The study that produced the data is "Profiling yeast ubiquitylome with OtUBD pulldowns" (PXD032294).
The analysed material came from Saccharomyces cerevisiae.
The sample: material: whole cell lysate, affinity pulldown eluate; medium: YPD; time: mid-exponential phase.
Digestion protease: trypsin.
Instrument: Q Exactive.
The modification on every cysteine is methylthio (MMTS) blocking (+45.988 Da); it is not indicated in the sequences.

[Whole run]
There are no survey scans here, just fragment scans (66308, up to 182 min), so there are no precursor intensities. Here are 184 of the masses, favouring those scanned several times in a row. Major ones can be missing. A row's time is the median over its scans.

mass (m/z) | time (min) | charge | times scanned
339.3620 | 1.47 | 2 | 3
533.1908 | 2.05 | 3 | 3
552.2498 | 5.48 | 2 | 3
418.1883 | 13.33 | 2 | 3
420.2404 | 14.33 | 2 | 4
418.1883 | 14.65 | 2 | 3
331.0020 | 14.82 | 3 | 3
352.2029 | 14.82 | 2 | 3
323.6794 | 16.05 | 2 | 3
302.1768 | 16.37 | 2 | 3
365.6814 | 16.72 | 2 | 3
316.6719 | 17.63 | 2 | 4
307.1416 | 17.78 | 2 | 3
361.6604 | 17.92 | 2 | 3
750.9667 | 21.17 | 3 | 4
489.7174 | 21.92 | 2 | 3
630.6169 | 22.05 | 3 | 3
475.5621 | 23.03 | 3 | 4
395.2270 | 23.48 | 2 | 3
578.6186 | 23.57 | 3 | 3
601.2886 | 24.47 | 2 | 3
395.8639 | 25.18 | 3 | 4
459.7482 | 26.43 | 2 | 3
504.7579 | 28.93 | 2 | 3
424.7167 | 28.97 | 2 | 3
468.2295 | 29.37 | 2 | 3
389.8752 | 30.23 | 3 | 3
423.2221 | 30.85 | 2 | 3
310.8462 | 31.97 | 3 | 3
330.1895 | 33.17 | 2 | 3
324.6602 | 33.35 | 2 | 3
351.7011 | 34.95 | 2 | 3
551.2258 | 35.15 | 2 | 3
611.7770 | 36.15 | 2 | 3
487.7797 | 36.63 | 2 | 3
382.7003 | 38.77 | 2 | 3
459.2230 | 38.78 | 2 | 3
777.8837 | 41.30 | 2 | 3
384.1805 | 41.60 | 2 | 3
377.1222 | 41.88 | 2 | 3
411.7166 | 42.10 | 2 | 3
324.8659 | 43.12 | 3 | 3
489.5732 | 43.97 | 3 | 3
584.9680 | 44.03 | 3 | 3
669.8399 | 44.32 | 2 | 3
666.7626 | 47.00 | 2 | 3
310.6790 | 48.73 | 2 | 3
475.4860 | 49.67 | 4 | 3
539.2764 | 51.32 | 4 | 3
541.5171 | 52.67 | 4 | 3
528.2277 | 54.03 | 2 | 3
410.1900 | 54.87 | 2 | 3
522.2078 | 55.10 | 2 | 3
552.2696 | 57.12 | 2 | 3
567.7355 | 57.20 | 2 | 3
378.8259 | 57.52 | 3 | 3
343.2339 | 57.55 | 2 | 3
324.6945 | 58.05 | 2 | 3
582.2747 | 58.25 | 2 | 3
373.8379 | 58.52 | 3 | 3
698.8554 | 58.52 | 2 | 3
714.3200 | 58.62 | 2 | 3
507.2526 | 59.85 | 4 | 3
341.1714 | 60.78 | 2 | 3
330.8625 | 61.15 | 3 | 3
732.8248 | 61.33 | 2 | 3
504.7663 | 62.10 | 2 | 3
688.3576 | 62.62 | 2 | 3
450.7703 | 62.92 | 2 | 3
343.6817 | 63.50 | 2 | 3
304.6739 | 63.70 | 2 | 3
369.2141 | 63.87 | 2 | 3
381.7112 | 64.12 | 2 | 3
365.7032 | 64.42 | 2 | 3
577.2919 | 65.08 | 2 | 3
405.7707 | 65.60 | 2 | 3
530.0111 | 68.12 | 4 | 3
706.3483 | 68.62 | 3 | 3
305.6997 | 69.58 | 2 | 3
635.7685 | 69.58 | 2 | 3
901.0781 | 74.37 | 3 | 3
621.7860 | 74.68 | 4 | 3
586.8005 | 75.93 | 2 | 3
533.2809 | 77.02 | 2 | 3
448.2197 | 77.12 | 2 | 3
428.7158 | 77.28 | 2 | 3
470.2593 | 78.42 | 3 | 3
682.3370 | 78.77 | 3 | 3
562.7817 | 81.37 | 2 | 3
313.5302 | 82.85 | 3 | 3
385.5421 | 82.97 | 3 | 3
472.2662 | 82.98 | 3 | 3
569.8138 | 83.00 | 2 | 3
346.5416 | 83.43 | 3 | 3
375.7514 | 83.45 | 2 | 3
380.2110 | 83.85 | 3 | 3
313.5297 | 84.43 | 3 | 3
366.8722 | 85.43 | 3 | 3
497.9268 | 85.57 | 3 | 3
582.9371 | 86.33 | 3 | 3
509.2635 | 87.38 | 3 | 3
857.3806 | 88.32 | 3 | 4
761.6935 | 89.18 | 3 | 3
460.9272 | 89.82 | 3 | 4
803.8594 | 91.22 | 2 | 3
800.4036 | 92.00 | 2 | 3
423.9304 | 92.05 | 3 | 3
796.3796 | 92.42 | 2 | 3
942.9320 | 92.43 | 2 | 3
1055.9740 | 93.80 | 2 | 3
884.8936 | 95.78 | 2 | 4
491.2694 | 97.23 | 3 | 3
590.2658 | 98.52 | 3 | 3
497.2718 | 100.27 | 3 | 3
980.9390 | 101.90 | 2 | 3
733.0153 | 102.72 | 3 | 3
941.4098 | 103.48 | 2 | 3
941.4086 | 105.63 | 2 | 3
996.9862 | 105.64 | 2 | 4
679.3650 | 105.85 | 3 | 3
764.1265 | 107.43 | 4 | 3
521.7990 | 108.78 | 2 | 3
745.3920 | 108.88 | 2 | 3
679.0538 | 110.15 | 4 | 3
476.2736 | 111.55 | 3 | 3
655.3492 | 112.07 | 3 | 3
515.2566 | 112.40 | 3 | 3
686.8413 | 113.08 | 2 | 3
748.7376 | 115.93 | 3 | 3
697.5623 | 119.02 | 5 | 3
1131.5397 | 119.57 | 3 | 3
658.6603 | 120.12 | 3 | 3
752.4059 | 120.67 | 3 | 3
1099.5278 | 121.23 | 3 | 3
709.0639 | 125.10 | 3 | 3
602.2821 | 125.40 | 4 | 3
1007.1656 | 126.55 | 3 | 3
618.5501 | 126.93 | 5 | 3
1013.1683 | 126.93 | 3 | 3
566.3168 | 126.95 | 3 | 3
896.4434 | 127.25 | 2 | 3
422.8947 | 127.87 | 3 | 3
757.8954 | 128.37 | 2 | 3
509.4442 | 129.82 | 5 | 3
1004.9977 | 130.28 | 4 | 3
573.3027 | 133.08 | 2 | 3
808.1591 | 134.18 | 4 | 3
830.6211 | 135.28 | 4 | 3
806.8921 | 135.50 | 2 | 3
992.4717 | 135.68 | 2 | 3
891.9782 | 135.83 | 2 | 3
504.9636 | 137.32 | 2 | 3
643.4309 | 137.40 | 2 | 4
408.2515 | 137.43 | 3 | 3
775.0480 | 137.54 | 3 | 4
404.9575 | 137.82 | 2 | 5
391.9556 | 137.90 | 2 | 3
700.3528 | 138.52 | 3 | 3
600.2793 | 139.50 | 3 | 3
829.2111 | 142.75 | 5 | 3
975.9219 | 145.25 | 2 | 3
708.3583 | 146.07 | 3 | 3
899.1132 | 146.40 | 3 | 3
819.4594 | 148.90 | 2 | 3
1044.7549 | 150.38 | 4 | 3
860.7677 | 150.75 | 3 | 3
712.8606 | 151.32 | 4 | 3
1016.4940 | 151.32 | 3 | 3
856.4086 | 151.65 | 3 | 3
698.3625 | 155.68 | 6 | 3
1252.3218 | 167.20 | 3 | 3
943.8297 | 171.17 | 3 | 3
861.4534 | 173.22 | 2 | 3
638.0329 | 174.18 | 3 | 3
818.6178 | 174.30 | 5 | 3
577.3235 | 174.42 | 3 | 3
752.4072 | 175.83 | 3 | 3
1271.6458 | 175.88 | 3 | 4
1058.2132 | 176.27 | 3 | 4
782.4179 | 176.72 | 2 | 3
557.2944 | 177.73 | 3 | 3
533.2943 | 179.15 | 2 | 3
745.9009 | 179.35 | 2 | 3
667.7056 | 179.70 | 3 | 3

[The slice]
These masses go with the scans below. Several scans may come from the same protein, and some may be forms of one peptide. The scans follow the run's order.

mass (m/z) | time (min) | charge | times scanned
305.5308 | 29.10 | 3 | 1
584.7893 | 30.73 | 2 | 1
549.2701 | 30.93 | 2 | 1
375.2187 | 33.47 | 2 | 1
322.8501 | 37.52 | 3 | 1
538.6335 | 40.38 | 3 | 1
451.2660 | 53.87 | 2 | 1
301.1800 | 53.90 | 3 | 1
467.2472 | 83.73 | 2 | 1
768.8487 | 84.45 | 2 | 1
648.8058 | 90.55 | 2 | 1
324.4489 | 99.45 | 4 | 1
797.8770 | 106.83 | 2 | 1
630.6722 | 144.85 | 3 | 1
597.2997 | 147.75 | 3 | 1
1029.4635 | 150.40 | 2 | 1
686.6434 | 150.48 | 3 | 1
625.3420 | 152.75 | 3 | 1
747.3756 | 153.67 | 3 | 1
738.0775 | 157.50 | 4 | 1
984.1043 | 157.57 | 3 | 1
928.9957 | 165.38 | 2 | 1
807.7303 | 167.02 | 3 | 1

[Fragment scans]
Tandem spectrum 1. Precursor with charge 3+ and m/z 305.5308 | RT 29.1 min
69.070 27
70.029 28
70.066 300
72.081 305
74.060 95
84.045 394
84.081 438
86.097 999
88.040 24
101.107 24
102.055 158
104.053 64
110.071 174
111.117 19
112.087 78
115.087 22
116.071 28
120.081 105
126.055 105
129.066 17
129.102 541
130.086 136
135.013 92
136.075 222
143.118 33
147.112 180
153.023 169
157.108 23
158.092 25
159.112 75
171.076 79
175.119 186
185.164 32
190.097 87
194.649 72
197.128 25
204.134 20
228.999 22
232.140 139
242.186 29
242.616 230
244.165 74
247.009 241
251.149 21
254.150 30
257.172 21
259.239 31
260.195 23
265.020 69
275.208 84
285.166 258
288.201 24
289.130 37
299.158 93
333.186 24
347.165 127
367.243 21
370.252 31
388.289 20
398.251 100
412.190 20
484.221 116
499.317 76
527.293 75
Assignment: RQLELKK
Estimated probability: 95%
From: Eukaryotic translation initiation factor 5B (FUN12, P39730) (or a close relative)
Peak annotations: 74.060 = y1++, 84.045 = immonium E-H2O, 84.081 = immonium K-NH3, 86.097 = immonium L/I, 101.107 = immonium K, 102.055 = immonium E, 112.087 = immonium R-NH3, 129.102 = y1-H2O, 130.086 = y1-NH3, 147.112 = y1, 194.649 = y3++, 257.172 = a2, 275.208 = y2, 285.166 = b2, 370.252 = a3, 388.289 = y3, 398.251 = b3, 499.317 = y4-H2O, 527.293 = b4

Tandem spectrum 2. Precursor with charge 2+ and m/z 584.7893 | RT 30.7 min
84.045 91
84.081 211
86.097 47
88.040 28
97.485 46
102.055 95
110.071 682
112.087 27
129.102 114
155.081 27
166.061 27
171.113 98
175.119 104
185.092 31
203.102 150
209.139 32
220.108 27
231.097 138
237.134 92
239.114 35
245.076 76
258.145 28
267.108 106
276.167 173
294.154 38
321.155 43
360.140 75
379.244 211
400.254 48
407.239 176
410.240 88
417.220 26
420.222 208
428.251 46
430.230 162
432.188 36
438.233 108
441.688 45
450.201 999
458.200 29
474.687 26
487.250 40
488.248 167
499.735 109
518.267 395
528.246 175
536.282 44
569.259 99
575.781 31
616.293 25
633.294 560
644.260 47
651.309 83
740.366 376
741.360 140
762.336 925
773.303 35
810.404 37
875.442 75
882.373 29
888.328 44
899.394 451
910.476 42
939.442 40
Assignment: LGVHEDTQNR
Estimated probability: 99%
From: ATP-dependent molecular chaperone HSC82 (HSC82, P15108) (or a close relative)
Peak annotations: 84.045 = immonium E-H2O, 86.097 = immonium L/I, 88.040 = immonium D, 102.055 = immonium E, 110.071 = immonium H, 112.087 = immonium R-NH3, 171.113 = b2, 175.119 = y1, 209.139 = VH-CO internal, 237.134 = VH internal, 239.114 = HE-CO internal, 245.076 = ED internal, 267.108 = HE internal, 294.154 = GVH internal, 379.244 = a4, 407.239 = b4, 417.220 = y3, 441.688 = y7-NH3++, 450.201 = y7++, 499.735 = y8++, 518.267 = y4, 528.246 = y9++, 536.282 = b5, 575.781 = prec-H2O++, 633.294 = y5, 651.309 = b6, 762.336 = y6, 882.373 = y7-NH3, 899.394 = y7
Probable co-eluting peptide: ARDDADEDEEDPDTR/3 at m/z 583.57, with 276.167 = y2, 458.200 = b4, 488.248 = y4, 644.260 = b6, 773.303 = b7, 888.328 = b8

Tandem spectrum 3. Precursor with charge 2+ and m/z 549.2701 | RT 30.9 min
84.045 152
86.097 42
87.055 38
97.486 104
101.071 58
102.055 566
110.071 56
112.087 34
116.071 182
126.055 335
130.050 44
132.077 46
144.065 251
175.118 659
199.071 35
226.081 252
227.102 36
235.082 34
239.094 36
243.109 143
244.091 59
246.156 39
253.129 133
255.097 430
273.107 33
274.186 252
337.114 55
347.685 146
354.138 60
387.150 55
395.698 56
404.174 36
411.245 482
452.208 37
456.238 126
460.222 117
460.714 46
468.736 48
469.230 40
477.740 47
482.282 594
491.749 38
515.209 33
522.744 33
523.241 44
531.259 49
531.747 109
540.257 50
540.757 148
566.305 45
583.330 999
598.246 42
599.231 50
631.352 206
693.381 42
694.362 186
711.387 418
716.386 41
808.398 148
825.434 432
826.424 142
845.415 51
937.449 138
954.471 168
Assignment: [Acetyl]-TENQTAHVR
Estimated probability: 99%
From: 20S-pre-rRNA D-site endonuclease NOB1 (NOB1, Q08444)
Peak annotations: 84.045 = immonium E-H2O, 87.055 = immonium N, 101.071 = immonium Q, 102.055 = immonium E, 110.071 = immonium H, 112.087 = immonium R-NH3, 116.071 = a1, 144.065 = b1, 175.118 = y1, 226.081 = EN-H2O internal, 243.109 = NQ internal, 244.091 = EN internal, 255.097 = b2-H2O, 273.107 = b2, 274.186 = y2, 347.685 = y6-NH3++, 387.150 = b3, 411.245 = y3, 468.736 = y8-H2O++, 469.230 = y8-NH3++, 477.740 = y8++, 482.282 = y4, 515.209 = b4, 540.757 = prec-NH3++, 566.305 = y5-NH3, 583.330 = y5, 598.246 = b5-H2O, 599.231 = b5-NH3, 693.381 = y6-H2O, 694.362 = y6-NH3, 711.387 = y6, 808.398 = y7-NH3, 825.434 = y7, 937.449 = y8-NH3, 954.471 = y8

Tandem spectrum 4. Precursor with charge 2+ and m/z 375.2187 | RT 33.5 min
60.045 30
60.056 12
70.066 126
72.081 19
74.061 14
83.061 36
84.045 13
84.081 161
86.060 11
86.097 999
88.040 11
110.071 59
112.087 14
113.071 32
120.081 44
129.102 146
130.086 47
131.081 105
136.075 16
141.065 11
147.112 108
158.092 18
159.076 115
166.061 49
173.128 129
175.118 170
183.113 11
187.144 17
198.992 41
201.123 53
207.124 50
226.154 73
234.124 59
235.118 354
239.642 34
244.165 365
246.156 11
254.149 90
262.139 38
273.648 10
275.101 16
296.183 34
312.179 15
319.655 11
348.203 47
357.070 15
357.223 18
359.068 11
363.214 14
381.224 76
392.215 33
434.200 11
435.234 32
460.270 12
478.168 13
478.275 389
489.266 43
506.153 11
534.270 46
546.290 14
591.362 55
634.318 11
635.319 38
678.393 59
Assignment: ASLPHPK
Estimated probability: 99%
From: Large ribosomal subunit protein eL32 (RPL32, P38061)
Peak annotations: 60.045 = immonium S, 70.066 = immonium P, 84.081 = immonium K-NH3, 86.097 = immonium L/I, 110.071 = immonium H, 129.102 = y1-H2O, 130.086 = y1-NH3, 131.081 = a2, 141.065 = b2-H2O, 147.112 = y1, 159.076 = b2, 173.128 = SL-CO internal, 183.113 = SL-H2O internal, 201.123 = SL internal, 207.124 = PH-CO internal, 226.154 = y2-H2O, 235.118 = PH internal, 239.642 = y4++, 244.165 = y2, 254.149 = b3-H2O, 296.183 = y5++, 348.203 = LPH internal, 363.214 = y3-H2O, 381.224 = y3, 435.234 = SLPH internal, 478.275 = y4, 591.362 = y5, 678.393 = y6

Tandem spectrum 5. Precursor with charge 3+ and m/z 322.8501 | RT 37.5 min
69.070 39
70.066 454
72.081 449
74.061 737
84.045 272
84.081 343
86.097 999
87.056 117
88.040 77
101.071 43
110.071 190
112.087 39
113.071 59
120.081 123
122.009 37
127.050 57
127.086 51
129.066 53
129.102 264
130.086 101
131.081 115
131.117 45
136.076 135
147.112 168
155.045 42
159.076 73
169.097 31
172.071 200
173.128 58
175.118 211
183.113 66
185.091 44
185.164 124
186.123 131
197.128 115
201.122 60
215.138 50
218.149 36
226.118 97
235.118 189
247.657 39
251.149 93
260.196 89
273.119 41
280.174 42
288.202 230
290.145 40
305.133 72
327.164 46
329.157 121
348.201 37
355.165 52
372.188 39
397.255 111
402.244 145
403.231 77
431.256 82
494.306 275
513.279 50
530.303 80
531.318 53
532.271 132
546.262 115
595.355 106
Assignment: TGNVTPHLK
Estimated probability: 99%
From: 20S-pre-rRNA D-site endonuclease NOB1 (NOB1, Q08444)
Peak annotations: 70.066 = immonium P, 72.081 = immonium V, 74.061 = y1++, 84.081 = immonium K-NH3, 86.097 = immonium L/I, 87.056 = immonium N, 110.071 = immonium H, 129.102 = y1-H2O, 130.086 = y1-NH3, 131.081 = a2, 147.112 = y1, 159.076 = b2, 172.071 = GN internal, 173.128 = VT-CO internal, 183.113 = VT-H2O internal, 201.122 = VT internal, 235.118 = PH internal, 247.657 = y4++, 251.149 = HL internal, 260.196 = y2, 273.119 = b3, 348.201 = PHL internal, 372.188 = b4, 397.255 = y3, 494.306 = y4, 595.355 = y5

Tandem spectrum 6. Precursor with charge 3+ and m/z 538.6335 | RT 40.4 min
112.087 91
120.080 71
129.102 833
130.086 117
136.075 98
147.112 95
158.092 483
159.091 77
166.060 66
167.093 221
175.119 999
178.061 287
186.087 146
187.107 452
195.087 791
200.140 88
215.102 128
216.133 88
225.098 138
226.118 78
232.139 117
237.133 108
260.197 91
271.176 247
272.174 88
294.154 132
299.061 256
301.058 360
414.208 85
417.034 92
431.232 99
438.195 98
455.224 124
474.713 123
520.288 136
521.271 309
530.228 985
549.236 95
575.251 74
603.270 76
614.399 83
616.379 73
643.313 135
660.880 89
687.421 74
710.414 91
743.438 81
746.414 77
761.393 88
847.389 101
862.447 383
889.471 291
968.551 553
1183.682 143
Assignment: GHVHSKPQENVILR
Estimated probability: 99%
From: 20S-pre-rRNA D-site endonuclease NOB1 (NOB1, Q08444)
Peak annotations: 112.087 = immonium R-NH3, 158.092 = y1-NH3, 167.093 = a2, 175.119 = y1, 195.087 = b2, 271.176 = y2-NH3, 294.154 = b3, 614.399 = y5, 660.880 = y11++, 710.414 = y12++, 743.438 = y6, 968.551 = y8, 1183.682 = y10

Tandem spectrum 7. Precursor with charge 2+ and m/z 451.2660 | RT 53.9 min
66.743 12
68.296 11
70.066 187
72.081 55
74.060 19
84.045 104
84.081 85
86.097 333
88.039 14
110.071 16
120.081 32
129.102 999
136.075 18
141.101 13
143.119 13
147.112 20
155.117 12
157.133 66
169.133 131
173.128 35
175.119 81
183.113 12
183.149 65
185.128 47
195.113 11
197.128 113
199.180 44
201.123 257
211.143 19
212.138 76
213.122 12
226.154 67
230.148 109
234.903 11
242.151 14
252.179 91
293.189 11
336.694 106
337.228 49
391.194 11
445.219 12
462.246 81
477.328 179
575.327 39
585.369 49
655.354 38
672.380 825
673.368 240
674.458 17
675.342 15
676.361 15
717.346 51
Assignment: TKPLWTR
Estimated probability: 90%
From: ATP-dependent molecular chaperone HSC82 (HSC82, P15108) (or a close relative)
Peak annotations: 70.066 = immonium P, 74.060 = a1, 84.081 = immonium K-NH3, 86.097 = immonium L/I, 175.119 = y1, 212.138 = b2-H2O, 213.122 = b2-NH3, 230.148 = b2, 336.694 = y5++, 445.219 = y3-NH3, 462.246 = y3, 575.327 = y4, 655.354 = y5-NH3, 672.380 = y5

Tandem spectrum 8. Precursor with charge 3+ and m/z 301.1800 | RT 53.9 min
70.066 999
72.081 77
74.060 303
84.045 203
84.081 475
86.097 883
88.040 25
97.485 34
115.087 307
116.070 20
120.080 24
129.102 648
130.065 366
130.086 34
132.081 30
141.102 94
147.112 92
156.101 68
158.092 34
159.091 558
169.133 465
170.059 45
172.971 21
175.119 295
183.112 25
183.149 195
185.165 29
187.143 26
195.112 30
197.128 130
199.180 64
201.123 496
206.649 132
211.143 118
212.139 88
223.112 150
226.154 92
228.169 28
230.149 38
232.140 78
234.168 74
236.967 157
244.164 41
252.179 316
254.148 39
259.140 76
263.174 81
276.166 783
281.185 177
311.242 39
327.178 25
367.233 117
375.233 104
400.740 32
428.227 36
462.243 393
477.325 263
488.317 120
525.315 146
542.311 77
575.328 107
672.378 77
The same neutral mass as scan 7, in a different charge state and at about the same time. Recurring here: that scan's b2, y1, y3, y4 and y5.
Assignment: TKPLWTR
Estimated probability: 99%
From: ATP-dependent molecular chaperone HSC82 (HSC82, P15108) (or a close relative)
Peak annotations: 70.066 = immonium P, 74.060 = a1, 84.081 = immonium K-NH3, 86.097 = immonium L/I, 158.092 = y1-NH3, 159.091 = immonium W, 175.119 = y1, 183.149 = PL-CO internal, 211.143 = PL internal, 212.139 = b2-H2O, 223.112 = y3-NH3++, 226.154 = KP internal, 230.149 = b2, 259.140 = y2-NH3, 276.166 = y2, 400.740 = y6++, 462.243 = y3, 525.315 = KPLW internal, 575.328 = y4, 672.378 = y5

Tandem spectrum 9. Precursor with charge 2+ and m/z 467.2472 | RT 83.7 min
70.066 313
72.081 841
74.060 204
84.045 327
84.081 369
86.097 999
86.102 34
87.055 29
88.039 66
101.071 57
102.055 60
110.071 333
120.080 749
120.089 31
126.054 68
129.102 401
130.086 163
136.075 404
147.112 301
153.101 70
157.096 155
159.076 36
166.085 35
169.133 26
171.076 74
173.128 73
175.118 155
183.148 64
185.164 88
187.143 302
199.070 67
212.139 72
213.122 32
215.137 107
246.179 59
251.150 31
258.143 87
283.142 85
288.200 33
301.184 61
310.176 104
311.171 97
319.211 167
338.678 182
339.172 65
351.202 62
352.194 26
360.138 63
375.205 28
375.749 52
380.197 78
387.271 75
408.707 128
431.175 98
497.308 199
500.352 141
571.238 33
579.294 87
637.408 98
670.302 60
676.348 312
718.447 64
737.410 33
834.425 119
Assignment: VGTPICAVK
Estimated probability: 99%
From: Eukaryotic translation initiation factor 5B (FUN12, P39730)
Peak annotations: 70.066 = immonium P, 72.081 = immonium V, 74.060 = immonium T, 84.081 = immonium K-NH3, 86.097 = immonium L/I, 129.102 = a2, 130.086 = y1-NH3, 147.112 = y1, 157.096 = b2, 159.076 = GT internal, 246.179 = y2, 258.143 = b3, 338.678 = y6++, 360.138 = PIC internal, 380.197 = y7-H2O++, 408.707 = y8-H2O++, 431.175 = PICA internal, 579.294 = y5, 670.302 = b7-H2O, 676.348 = y6, 834.425 = y8

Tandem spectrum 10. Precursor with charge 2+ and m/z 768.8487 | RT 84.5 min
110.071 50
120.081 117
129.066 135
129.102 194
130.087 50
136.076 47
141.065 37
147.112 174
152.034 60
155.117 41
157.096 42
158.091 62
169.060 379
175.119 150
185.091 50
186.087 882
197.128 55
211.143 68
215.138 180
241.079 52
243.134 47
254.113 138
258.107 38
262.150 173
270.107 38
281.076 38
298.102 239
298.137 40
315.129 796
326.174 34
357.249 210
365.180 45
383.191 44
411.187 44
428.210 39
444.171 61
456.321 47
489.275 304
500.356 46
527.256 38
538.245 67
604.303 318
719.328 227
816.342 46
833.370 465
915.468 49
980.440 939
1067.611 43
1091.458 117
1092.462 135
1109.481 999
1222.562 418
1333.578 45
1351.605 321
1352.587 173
Assignment: GQEIEFNDDNLSR
Estimated probability: 99%
From: EKC/KEOPS complex subunit CGI121 (CGI121, Q03705)
Peak annotations: 120.081 = immonium F, 158.091 = a2, 169.060 = b2-NH3, 175.119 = y1, 186.087 = b2, 215.138 = EI-CO internal, 243.134 = EI internal, 258.107 = QE internal, 262.150 = y2, 298.102 = b3-NH3, 315.129 = b3, 411.187 = b4-NH3, 428.210 = b4, 489.275 = y4, 604.303 = y5, 719.328 = y6, 816.342 = y7-NH3, 833.370 = y7, 980.440 = y8, 1092.462 = y9-NH3, 1109.481 = y9, 1222.562 = y10, 1351.605 = y11

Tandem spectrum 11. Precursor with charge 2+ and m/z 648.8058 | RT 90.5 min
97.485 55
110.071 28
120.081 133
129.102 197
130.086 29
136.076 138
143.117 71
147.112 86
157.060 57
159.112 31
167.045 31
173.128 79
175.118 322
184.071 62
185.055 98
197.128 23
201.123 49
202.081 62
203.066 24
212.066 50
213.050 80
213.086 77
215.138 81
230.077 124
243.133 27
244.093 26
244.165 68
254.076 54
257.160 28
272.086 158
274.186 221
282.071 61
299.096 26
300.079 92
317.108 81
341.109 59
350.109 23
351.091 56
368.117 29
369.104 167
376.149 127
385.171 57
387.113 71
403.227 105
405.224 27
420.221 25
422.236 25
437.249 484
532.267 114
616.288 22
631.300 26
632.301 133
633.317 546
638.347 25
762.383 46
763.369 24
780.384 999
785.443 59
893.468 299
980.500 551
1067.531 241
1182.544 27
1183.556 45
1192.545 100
Assignment: no reliable match

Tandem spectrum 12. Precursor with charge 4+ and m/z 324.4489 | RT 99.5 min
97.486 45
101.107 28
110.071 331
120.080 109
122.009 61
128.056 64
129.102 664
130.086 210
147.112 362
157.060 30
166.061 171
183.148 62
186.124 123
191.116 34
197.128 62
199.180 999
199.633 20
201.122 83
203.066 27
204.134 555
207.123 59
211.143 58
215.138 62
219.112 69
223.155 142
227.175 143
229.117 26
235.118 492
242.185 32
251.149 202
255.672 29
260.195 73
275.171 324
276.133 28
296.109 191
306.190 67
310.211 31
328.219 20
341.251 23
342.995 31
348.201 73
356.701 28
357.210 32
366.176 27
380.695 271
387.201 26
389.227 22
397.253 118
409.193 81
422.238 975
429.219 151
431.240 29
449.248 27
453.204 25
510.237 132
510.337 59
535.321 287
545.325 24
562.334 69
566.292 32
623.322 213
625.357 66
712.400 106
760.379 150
Assignment: LKVELSDLHIK
Estimated probability: 99%
From: N-glycosylase/DNA lyase (OGG1, P53397)
Peak annotations: 101.107 = immonium K, 110.071 = immonium H, 129.102 = y1-H2O, 130.086 = y1-NH3, 147.112 = y1, 242.185 = b2, 255.672 = y4++, 260.195 = y2, 341.251 = b3, 356.701 = y6++, 397.253 = y3, 510.337 = y4, 712.400 = y6

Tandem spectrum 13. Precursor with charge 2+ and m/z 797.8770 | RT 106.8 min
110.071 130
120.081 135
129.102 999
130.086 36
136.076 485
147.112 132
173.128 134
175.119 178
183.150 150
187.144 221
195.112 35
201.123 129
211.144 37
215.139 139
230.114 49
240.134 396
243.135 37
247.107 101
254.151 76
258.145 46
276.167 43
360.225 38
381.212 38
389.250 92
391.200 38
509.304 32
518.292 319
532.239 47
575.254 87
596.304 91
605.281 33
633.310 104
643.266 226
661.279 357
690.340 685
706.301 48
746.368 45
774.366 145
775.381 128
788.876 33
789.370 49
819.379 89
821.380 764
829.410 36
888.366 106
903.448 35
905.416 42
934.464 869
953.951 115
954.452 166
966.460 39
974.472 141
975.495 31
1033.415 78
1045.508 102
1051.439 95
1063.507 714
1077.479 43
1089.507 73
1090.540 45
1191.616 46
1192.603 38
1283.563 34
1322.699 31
Assignment: [Gln->pyro-Glu]-QYEKELMGDELTR
Estimated probability: 99%
From: 26S proteasome regulatory subunit RPN6 (RPN6, Q12377)
Peak annotations: 136.076 = immonium Y, 175.119 = y1, 187.144 = LT-CO internal, 215.139 = LT internal, 240.134 = EK-H2O internal, 243.135 = EL internal, 247.107 = a2, 258.145 = EK internal, 276.167 = y2, 389.250 = y3, 518.292 = y4, 532.239 = b4, 596.304 = y10++, 643.266 = b5-H2O, 661.279 = b5, 690.340 = y6, 746.368 = a6, 774.366 = b6, 821.380 = y7, 934.464 = y8, 1063.507 = y9

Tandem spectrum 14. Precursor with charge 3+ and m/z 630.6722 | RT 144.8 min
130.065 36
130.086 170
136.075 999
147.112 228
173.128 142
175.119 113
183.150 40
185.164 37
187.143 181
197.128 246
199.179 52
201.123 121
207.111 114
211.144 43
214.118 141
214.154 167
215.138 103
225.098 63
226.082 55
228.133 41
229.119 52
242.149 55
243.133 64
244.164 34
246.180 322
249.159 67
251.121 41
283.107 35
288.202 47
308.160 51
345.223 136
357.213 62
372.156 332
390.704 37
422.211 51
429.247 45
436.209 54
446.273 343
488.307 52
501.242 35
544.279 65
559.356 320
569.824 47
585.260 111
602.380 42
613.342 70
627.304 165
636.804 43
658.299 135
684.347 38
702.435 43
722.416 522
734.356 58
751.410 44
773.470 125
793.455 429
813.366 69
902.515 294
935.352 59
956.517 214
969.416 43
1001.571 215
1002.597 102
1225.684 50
Assignment: QLM[Oxidation]YLSHVEATILEVK
Estimated probability: 99%
From: Eukaryotic translation initiation factor 5B (FUN12, P39730)
Peak annotations: 130.086 = y1-NH3, 136.075 = immonium Y, 147.112 = y1, 173.128 = LS-CO internal, 187.143 = TI-CO internal, 197.128 = TI-H2O internal, 201.123 = LS internal, 214.154 = a2, 215.138 = TI internal, 225.098 = SH internal, 229.119 = VE internal, 242.149 = b2, 243.133 = LE internal, 246.180 = y2, 357.213 = y3-H2O, 372.156 = b3-NH3, 436.209 = b7-H2O++, 488.307 = y4, 501.242 = YLSH internal, 569.824 = y10++, 613.342 = y11++, 636.804 = b11-NH3++, 702.435 = y6, 734.356 = b6-H2O, 751.410 = y13++, 773.470 = y7, 902.515 = y8, 1001.571 = y9, 1225.684 = y11

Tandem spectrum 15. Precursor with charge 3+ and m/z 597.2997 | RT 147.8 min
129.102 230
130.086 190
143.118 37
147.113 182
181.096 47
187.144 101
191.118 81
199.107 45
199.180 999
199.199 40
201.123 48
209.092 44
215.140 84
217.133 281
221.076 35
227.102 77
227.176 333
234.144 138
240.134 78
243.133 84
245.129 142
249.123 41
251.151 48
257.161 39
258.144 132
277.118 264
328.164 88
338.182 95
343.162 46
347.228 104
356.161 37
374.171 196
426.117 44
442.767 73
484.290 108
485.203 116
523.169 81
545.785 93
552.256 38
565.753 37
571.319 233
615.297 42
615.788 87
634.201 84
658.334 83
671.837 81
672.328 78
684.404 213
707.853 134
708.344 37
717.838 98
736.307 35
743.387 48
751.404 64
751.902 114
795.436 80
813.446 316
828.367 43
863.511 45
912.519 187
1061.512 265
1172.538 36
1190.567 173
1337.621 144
Assignment: IIEPFECVEISHISK
Estimated probability: 99%
From: 26S proteasome regulatory subunit RPN6 (RPN6, Q12377)
Peak annotations: 129.102 = y1-H2O, 130.086 = y1-NH3, 147.113 = y1, 199.107 = EP-CO internal, 199.180 = a2, 201.123 = IS internal, 209.092 = EP-H2O internal, 215.140 = IE-CO internal, 217.133 = PF-CO internal, 227.102 = EP internal, 227.176 = b2, 234.144 = y2, 243.133 = IE internal, 245.129 = PF internal, 249.123 = FE-CO internal, 251.151 = HI internal, 277.118 = FE internal, 338.182 = ISH internal, 347.228 = y3, 356.161 = EPF-H2O internal, 374.171 = EPF internal, 426.117 = FEC internal, 484.290 = y4, 523.169 = PFEC internal, 571.319 = y5, 684.404 = y6, 717.838 = y12++, 795.436 = y7-H2O, 813.446 = y7, 912.519 = y8, 1061.512 = y9, 1172.538 = y10-H2O, 1337.621 = y11

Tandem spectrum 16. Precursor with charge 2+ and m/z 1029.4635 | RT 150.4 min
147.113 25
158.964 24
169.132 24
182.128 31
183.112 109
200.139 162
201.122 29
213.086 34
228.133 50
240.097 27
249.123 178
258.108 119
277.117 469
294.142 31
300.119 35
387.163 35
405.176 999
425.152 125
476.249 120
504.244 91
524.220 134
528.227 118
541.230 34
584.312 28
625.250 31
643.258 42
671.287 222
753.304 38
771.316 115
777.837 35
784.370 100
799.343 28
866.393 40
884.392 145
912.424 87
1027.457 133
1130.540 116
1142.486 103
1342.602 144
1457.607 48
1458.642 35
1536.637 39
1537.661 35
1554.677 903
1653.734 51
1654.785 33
Assignment: FEQVPDSLDDQIFVCEK
Estimated probability: 99%
From: 26S proteasome regulatory subunit RPN6 (RPN6, Q12377)
Peak annotations: 147.113 = y1, 183.112 = SL-H2O internal, 200.139 = QV-CO internal, 201.122 = SL internal, 213.086 = PD internal, 228.133 = QV internal, 240.097 = EQ-H2O internal, 249.123 = a2, 258.108 = EQ internal, 277.117 = b2, 300.119 = PDS internal, 387.163 = b3-H2O, 405.176 = b3, 425.152 = y3, 476.249 = a4, 504.244 = b4, 524.220 = y4, 528.227 = PDSLD internal, 643.258 = PDSLDD internal, 671.287 = y5, 777.837 = y13++, 784.370 = y6, 912.424 = y7, 1027.457 = y8, 1142.486 = y9, 1342.602 = y11, 1457.607 = y12, 1537.661 = y13-NH3, 1554.677 = y13, 1653.734 = y14

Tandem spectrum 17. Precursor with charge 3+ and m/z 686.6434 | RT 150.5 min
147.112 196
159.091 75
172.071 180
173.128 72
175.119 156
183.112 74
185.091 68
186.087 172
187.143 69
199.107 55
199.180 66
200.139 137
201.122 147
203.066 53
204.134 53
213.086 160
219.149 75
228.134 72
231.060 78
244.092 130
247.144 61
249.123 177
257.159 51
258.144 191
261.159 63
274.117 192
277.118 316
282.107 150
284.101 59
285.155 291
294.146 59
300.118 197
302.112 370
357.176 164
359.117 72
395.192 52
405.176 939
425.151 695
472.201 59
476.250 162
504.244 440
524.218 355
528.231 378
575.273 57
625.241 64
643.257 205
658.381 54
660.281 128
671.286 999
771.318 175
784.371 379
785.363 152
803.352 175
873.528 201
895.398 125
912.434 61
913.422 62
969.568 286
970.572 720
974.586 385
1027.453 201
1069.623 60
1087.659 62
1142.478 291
Same neutral mass as scan 16, in a different charge state and at about the same time. Shared peaks include that scan's y1, y3, y4, y5, y6, y7, y8 and y9.
Assignment: FEQVPDSLDDQIFVCEK
Estimated probability: 99%
From: 26S proteasome regulatory subunit RPN6 (RPN6, Q12377)
Peak annotations: 147.112 = y1, 173.128 = SL-CO internal, 183.112 = SL-H2O internal, 185.091 = PD-CO internal, 200.139 = QV-CO internal, 201.122 = SL internal, 203.066 = DS internal, 213.086 = PD internal, 219.149 = FV-CO internal, 228.134 = QV internal, 231.060 = DD internal, 244.092 = DQ internal, 247.144 = FV internal, 249.123 = a2, 258.144 = y2-H2O, 261.159 = IF internal, 277.118 = b2, 282.107 = PDS-H2O internal, 300.118 = PDS internal, 357.176 = EQV internal, 359.117 = DDQ internal, 405.176 = b3, 425.151 = y3, 472.201 = LDDQ internal, 476.250 = a4, 504.244 = b4, 524.218 = y4, 528.231 = PDSLD internal, 643.257 = PDSLDD internal, 671.286 = y5, 784.371 = y6, 803.352 = b7, 895.398 = y7-NH3, 912.434 = y7, 1027.453 = y8, 1142.478 = y9

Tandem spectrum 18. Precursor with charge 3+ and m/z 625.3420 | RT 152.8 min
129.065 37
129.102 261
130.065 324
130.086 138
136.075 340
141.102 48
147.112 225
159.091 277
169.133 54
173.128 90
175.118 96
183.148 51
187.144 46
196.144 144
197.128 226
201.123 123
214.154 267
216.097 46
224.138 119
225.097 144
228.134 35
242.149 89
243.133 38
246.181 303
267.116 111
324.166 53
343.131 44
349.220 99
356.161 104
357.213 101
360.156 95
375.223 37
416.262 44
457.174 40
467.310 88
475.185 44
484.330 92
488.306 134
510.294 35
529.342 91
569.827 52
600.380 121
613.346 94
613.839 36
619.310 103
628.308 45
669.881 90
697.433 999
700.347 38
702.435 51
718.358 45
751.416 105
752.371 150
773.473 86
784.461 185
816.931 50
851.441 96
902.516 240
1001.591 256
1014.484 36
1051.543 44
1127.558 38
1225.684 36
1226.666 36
Compared with scan 14, the neutral mass is about 15.99 Da lighter. Shared peaks include that scan's y6, y7, y8, y9, y10++, y11, y11++ and y13++.
Assignment: QLMYLSHVEATILEVK
Estimated probability: 99%
From: Eukaryotic translation initiation factor 5B (FUN12, P39730)
Peak annotations: 129.102 = y1-H2O, 130.086 = y1-NH3, 136.075 = immonium Y, 147.112 = y1, 214.154 = a2, 224.138 = b2-H2O, 242.149 = b2, 246.181 = y2, 324.166 = SHV internal, 356.161 = b3-NH3, 357.213 = y3-H2O, 375.223 = y3, 488.306 = y4, 569.827 = y10++, 613.346 = y11++, 628.308 = b11-H2O++, 669.881 = y12++, 702.435 = y6, 718.358 = b6-H2O, 751.416 = y13++, 773.473 = y7, 816.931 = y14++, 902.516 = y8, 1001.591 = y9, 1225.684 = y11

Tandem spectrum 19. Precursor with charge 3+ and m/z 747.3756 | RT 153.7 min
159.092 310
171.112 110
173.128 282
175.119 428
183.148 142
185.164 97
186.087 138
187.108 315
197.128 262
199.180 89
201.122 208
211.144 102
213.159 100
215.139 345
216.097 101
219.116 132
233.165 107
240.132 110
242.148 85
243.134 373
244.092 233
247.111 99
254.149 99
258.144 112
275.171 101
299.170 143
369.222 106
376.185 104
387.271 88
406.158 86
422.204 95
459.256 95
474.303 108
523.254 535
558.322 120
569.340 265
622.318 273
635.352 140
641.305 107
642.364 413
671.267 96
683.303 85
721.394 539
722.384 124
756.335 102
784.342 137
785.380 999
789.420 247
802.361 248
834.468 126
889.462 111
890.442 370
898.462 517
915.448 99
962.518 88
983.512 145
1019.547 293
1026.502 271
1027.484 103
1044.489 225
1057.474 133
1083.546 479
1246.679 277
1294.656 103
Assignment: NEQETSILELGQLYVTM[Oxidation]GAK
Estimated probability: 99%
From: 26S proteasome regulatory subunit RPN6 (RPN6, Q12377)
Peak annotations: 201.122 = y2-NH3, 216.097 = a2, 244.092 = b2, 258.144 = y3-NH3, 275.171 = y3, 299.170 = LGQ internal, 422.204 = y4, 459.256 = y5-CH4SO, 523.254 = y5, 558.322 = y6-CH4SO, 622.318 = y6, 671.267 = b6-H2O, 784.342 = b7-H2O, 785.380 = y7, 802.361 = b7, 834.468 = y8-CH4SO, 898.462 = y8, 915.448 = b8, 1019.547 = y10-CH4SO, 1044.489 = b9, 1083.546 = y10

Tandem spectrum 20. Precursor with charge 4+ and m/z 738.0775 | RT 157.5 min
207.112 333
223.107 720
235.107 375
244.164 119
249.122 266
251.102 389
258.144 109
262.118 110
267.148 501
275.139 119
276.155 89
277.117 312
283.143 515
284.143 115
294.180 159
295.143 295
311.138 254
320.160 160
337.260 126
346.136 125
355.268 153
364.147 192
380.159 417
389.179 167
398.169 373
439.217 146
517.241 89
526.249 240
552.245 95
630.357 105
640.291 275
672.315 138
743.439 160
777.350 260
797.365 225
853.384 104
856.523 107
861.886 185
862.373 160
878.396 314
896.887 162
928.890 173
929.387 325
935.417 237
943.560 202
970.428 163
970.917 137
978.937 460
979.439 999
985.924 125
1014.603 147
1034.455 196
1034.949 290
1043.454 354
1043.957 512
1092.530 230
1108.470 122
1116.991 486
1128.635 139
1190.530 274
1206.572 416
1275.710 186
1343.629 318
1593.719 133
Assignment: TAFSYFFESFESYHNLTTHNSYEK
Estimated probability: 99%
From: 26S proteasome regulatory subunit RPN6 (RPN6, Q12377)
Peak annotations: 207.112 = FS-CO internal, 223.107 = SY-CO internal, 235.107 = FS internal, 249.122 = FE-CO internal, 251.102 = SY internal, 258.144 = y2-H2O, 267.148 = FF-CO internal, 276.155 = y2, 277.117 = FE internal, 283.143 = YF-CO internal, 295.143 = FF internal, 311.138 = YF internal, 320.160 = b3, 346.136 = FES-H2O internal, 364.147 = FES internal, 380.159 = FSY-H2O internal, 389.179 = y6++, 398.169 = FSY internal, 439.217 = y3, 526.249 = y4, 552.245 = b5-H2O, 640.291 = y5, 672.315 = y11++, 777.350 = y6, 797.365 = y13++, 861.886 = y14++, 878.396 = y7, 929.387 = b15++, 935.417 = y15++, 970.428 = y16-NH3++, 978.937 = y16++, 979.439 = y8, 985.924 = b16++, 1034.455 = y17-H2O++, 1034.949 = y17-NH3++, 1043.454 = y17++, 1043.957 = y17++ isotope, 1092.530 = y9, 1108.470 = y18-NH3++, 1116.991 = y18++, 1190.530 = y19++, 1206.572 = y10, 1343.629 = y11, 1593.719 = y13

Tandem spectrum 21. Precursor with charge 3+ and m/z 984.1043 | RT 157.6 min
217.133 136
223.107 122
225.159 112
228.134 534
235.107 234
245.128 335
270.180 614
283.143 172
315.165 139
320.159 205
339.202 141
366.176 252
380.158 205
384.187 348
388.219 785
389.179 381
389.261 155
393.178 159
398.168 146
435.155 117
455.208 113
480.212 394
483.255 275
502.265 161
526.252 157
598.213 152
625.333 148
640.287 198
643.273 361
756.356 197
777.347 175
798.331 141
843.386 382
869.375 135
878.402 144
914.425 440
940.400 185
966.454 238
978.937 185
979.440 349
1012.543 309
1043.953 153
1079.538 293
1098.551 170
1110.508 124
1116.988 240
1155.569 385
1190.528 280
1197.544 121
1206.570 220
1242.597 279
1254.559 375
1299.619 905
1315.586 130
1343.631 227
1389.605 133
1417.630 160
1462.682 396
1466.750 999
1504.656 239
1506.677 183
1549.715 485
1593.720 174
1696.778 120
Assignment: TAFSYFFESFESYHNLTTHNSYEK with an M+1 precursor
Estimated probability: 99%
From: 26S proteasome regulatory subunit RPN6 (RPN6, Q12377)
Peak annotations: 320.159 = b3, 389.179 = y6++, 526.252 = y4, 640.287 = y5, 777.347 = y6, 878.402 = y7, 978.937 = y16++, 979.440 = y8, 1116.988 = y18++, 1190.528 = y19++, 1206.570 = y10, 1315.586 = y21++, 1343.631 = y11, 1506.677 = y12, 1593.720 = y13

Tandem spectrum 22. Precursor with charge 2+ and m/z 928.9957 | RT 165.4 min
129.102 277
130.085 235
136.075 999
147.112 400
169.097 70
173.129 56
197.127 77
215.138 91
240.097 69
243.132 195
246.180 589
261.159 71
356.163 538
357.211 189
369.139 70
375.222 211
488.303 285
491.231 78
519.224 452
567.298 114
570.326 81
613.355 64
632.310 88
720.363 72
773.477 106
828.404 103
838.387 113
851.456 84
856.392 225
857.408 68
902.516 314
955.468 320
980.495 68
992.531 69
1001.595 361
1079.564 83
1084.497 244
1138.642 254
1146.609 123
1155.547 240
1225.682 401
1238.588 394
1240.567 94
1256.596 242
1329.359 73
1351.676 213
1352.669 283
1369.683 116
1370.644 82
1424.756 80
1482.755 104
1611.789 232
Relative to scan 18, the neutral mass is about 17.03 Da lighter. The peaks in common include that scan's y1, y2, y3, y4, y7, y8, y9 and y11.
Assignment: [Gln->pyro-Glu]-QLMYLSHVEATILEVK
Estimated probability: 99%
From: Eukaryotic translation initiation factor 5B (FUN12, P39730)
Peak annotations: 129.102 = y1-H2O, 130.085 = y1-NH3, 136.075 = immonium Y, 147.112 = y1, 197.127 = a2, 215.138 = TI internal, 243.132 = LE internal, 246.180 = y2, 356.163 = b3, 357.211 = y3-H2O, 375.222 = y3, 488.303 = y4, 491.231 = a4, 519.224 = b4, 632.310 = b5, 773.477 = y7, 828.404 = a7, 838.387 = b7-H2O, 856.392 = b7, 902.516 = y8, 955.468 = b8, 1001.595 = y9, 1084.497 = b9, 1138.642 = y10, 1155.547 = b10, 1225.682 = y11, 1238.588 = b11-H2O, 1256.596 = b11, 1351.676 = b12-H2O, 1352.669 = b12-NH3, 1369.683 = b12, 1482.755 = b13, 1611.789 = b14

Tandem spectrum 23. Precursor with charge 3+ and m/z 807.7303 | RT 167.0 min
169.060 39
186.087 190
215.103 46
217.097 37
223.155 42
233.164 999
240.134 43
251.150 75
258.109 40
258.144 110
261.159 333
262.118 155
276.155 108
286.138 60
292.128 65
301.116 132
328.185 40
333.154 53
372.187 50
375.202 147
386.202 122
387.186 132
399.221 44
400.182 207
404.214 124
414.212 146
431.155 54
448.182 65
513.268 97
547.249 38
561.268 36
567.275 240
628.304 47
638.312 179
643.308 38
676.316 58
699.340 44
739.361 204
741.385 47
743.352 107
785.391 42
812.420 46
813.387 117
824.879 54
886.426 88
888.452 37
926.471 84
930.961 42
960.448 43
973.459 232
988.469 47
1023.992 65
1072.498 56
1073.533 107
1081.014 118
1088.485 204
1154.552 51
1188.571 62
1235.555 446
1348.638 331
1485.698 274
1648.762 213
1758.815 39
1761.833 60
Assignment: IFNADVIYHLFDSFTAYQEK
Estimated probability: 99%
From: Eukaryotic translation initiation factor 5B (FUN12, P39730)
Peak annotations: 186.087 = NA internal, 215.103 = DV internal, 223.155 = HL-CO internal, 233.164 = a2, 251.150 = HL internal, 258.109 = QE internal, 258.144 = y2-H2O, 261.159 = b2, 262.118 = FN internal, 276.155 = y2, 286.138 = ADV internal, 292.128 = YQ internal, 301.116 = NAD internal, 328.185 = DVI internal, 333.154 = FNA internal, 375.202 = b3, 386.202 = y3-H2O, 387.186 = y3-NH3, 399.221 = ADVI internal, 400.182 = NADV internal, 404.214 = y3, 414.212 = IYH internal, 448.182 = FNAD internal, 561.268 = b5, 567.275 = y4, 638.312 = y5, 643.308 = b6-NH3, 739.361 = y6, 743.352 = y12++, 824.879 = y13++, 886.426 = y7, 930.961 = y15++, 973.459 = y8, 988.469 = y16++, 1023.992 = y17++, 1072.498 = y18-NH3++, 1073.533 = b9, 1081.014 = y18++, 1088.485 = y9, 1154.552 = y19++, 1235.555 = y10, 1348.638 = y11, 1485.698 = y12, 1648.762 = y13, 1761.833 = y14

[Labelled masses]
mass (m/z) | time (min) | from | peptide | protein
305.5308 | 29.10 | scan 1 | RQLELKK | FUN12 (or a close relative)
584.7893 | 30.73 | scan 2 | LGVHEDTQNR | HSC82 (or a close relative)
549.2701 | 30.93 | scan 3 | [Acetyl]-TENQTAHVR | NOB1
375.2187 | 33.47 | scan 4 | ASLPHPK | RPL32
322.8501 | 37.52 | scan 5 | TGNVTPHLK | NOB1
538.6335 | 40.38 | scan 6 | GHVHSKPQENVILR | NOB1
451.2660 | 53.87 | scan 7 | TKPLWTR | HSC82 (or a close relative)
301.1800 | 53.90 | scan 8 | TKPLWTR | HSC82 (or a close relative)
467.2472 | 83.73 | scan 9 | VGTPICAVK | FUN12
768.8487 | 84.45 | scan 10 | GQEIEFNDDNLSR | CGI121
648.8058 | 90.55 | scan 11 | unassigned | -
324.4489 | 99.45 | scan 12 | LKVELSDLHIK | OGG1
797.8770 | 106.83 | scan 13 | [Gln->pyro-Glu]-QYEKELMGDELTR | RPN6
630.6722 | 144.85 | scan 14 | QLM[Oxidation]YLSHVEATILEVK | FUN12
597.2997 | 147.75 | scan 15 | IIEPFECVEISHISK | RPN6
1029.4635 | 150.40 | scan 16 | FEQVPDSLDDQIFVCEK | RPN6
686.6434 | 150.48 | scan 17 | FEQVPDSLDDQIFVCEK | RPN6
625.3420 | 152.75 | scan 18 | QLMYLSHVEATILEVK | FUN12
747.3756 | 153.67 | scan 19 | NEQETSILELGQLYVTM[Oxidation]GAK | RPN6
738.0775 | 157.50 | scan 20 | TAFSYFFESFESYHNLTTHNSYEK | RPN6
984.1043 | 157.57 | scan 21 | TAFSYFFESFESYHNLTTHNSYEK with an M+1 precursor | RPN6
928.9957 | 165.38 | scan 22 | [Gln->pyro-Glu]-QLMYLSHVEATILEVK | FUN12
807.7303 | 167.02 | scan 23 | IFNADVIYHLFDSFTAYQEK | FUN12

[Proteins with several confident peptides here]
- Scans 1, 9, 14, 18, 22 and 23: 4 peptides of Eukaryotic translation initiation factor 5B (FUN12, P39730). These scans cover residues 175-181, 623-638, 830-849 and 893-901 of its 1002 residues. 1 of the peptides could also come from a close relative.
- Scans 2, 7 and 8: 2 peptides of ATP-dependent molecular chaperone HSC82 (HSC82, P15108). These scans cover residues 269-275 and 423-432 of its 705 residues. Each could also come from a close relative.
- Scans 3, 5 and 6: 3 peptides of 20S-pre-rRNA D-site endonuclease NOB1 (NOB1, Q08444). These scans cover residues 2-10, 343-351 and 381-394 of its 459 residues.
- Scans 13, 15, 16, 17, 19, 20 and 21: 5 peptides of 26S proteasome regulatory subunit RPN6 (RPN6, Q12377). These scans cover residues 52-71, 104-120, 234-257, 320-332 and 350-364 of its 434 residues.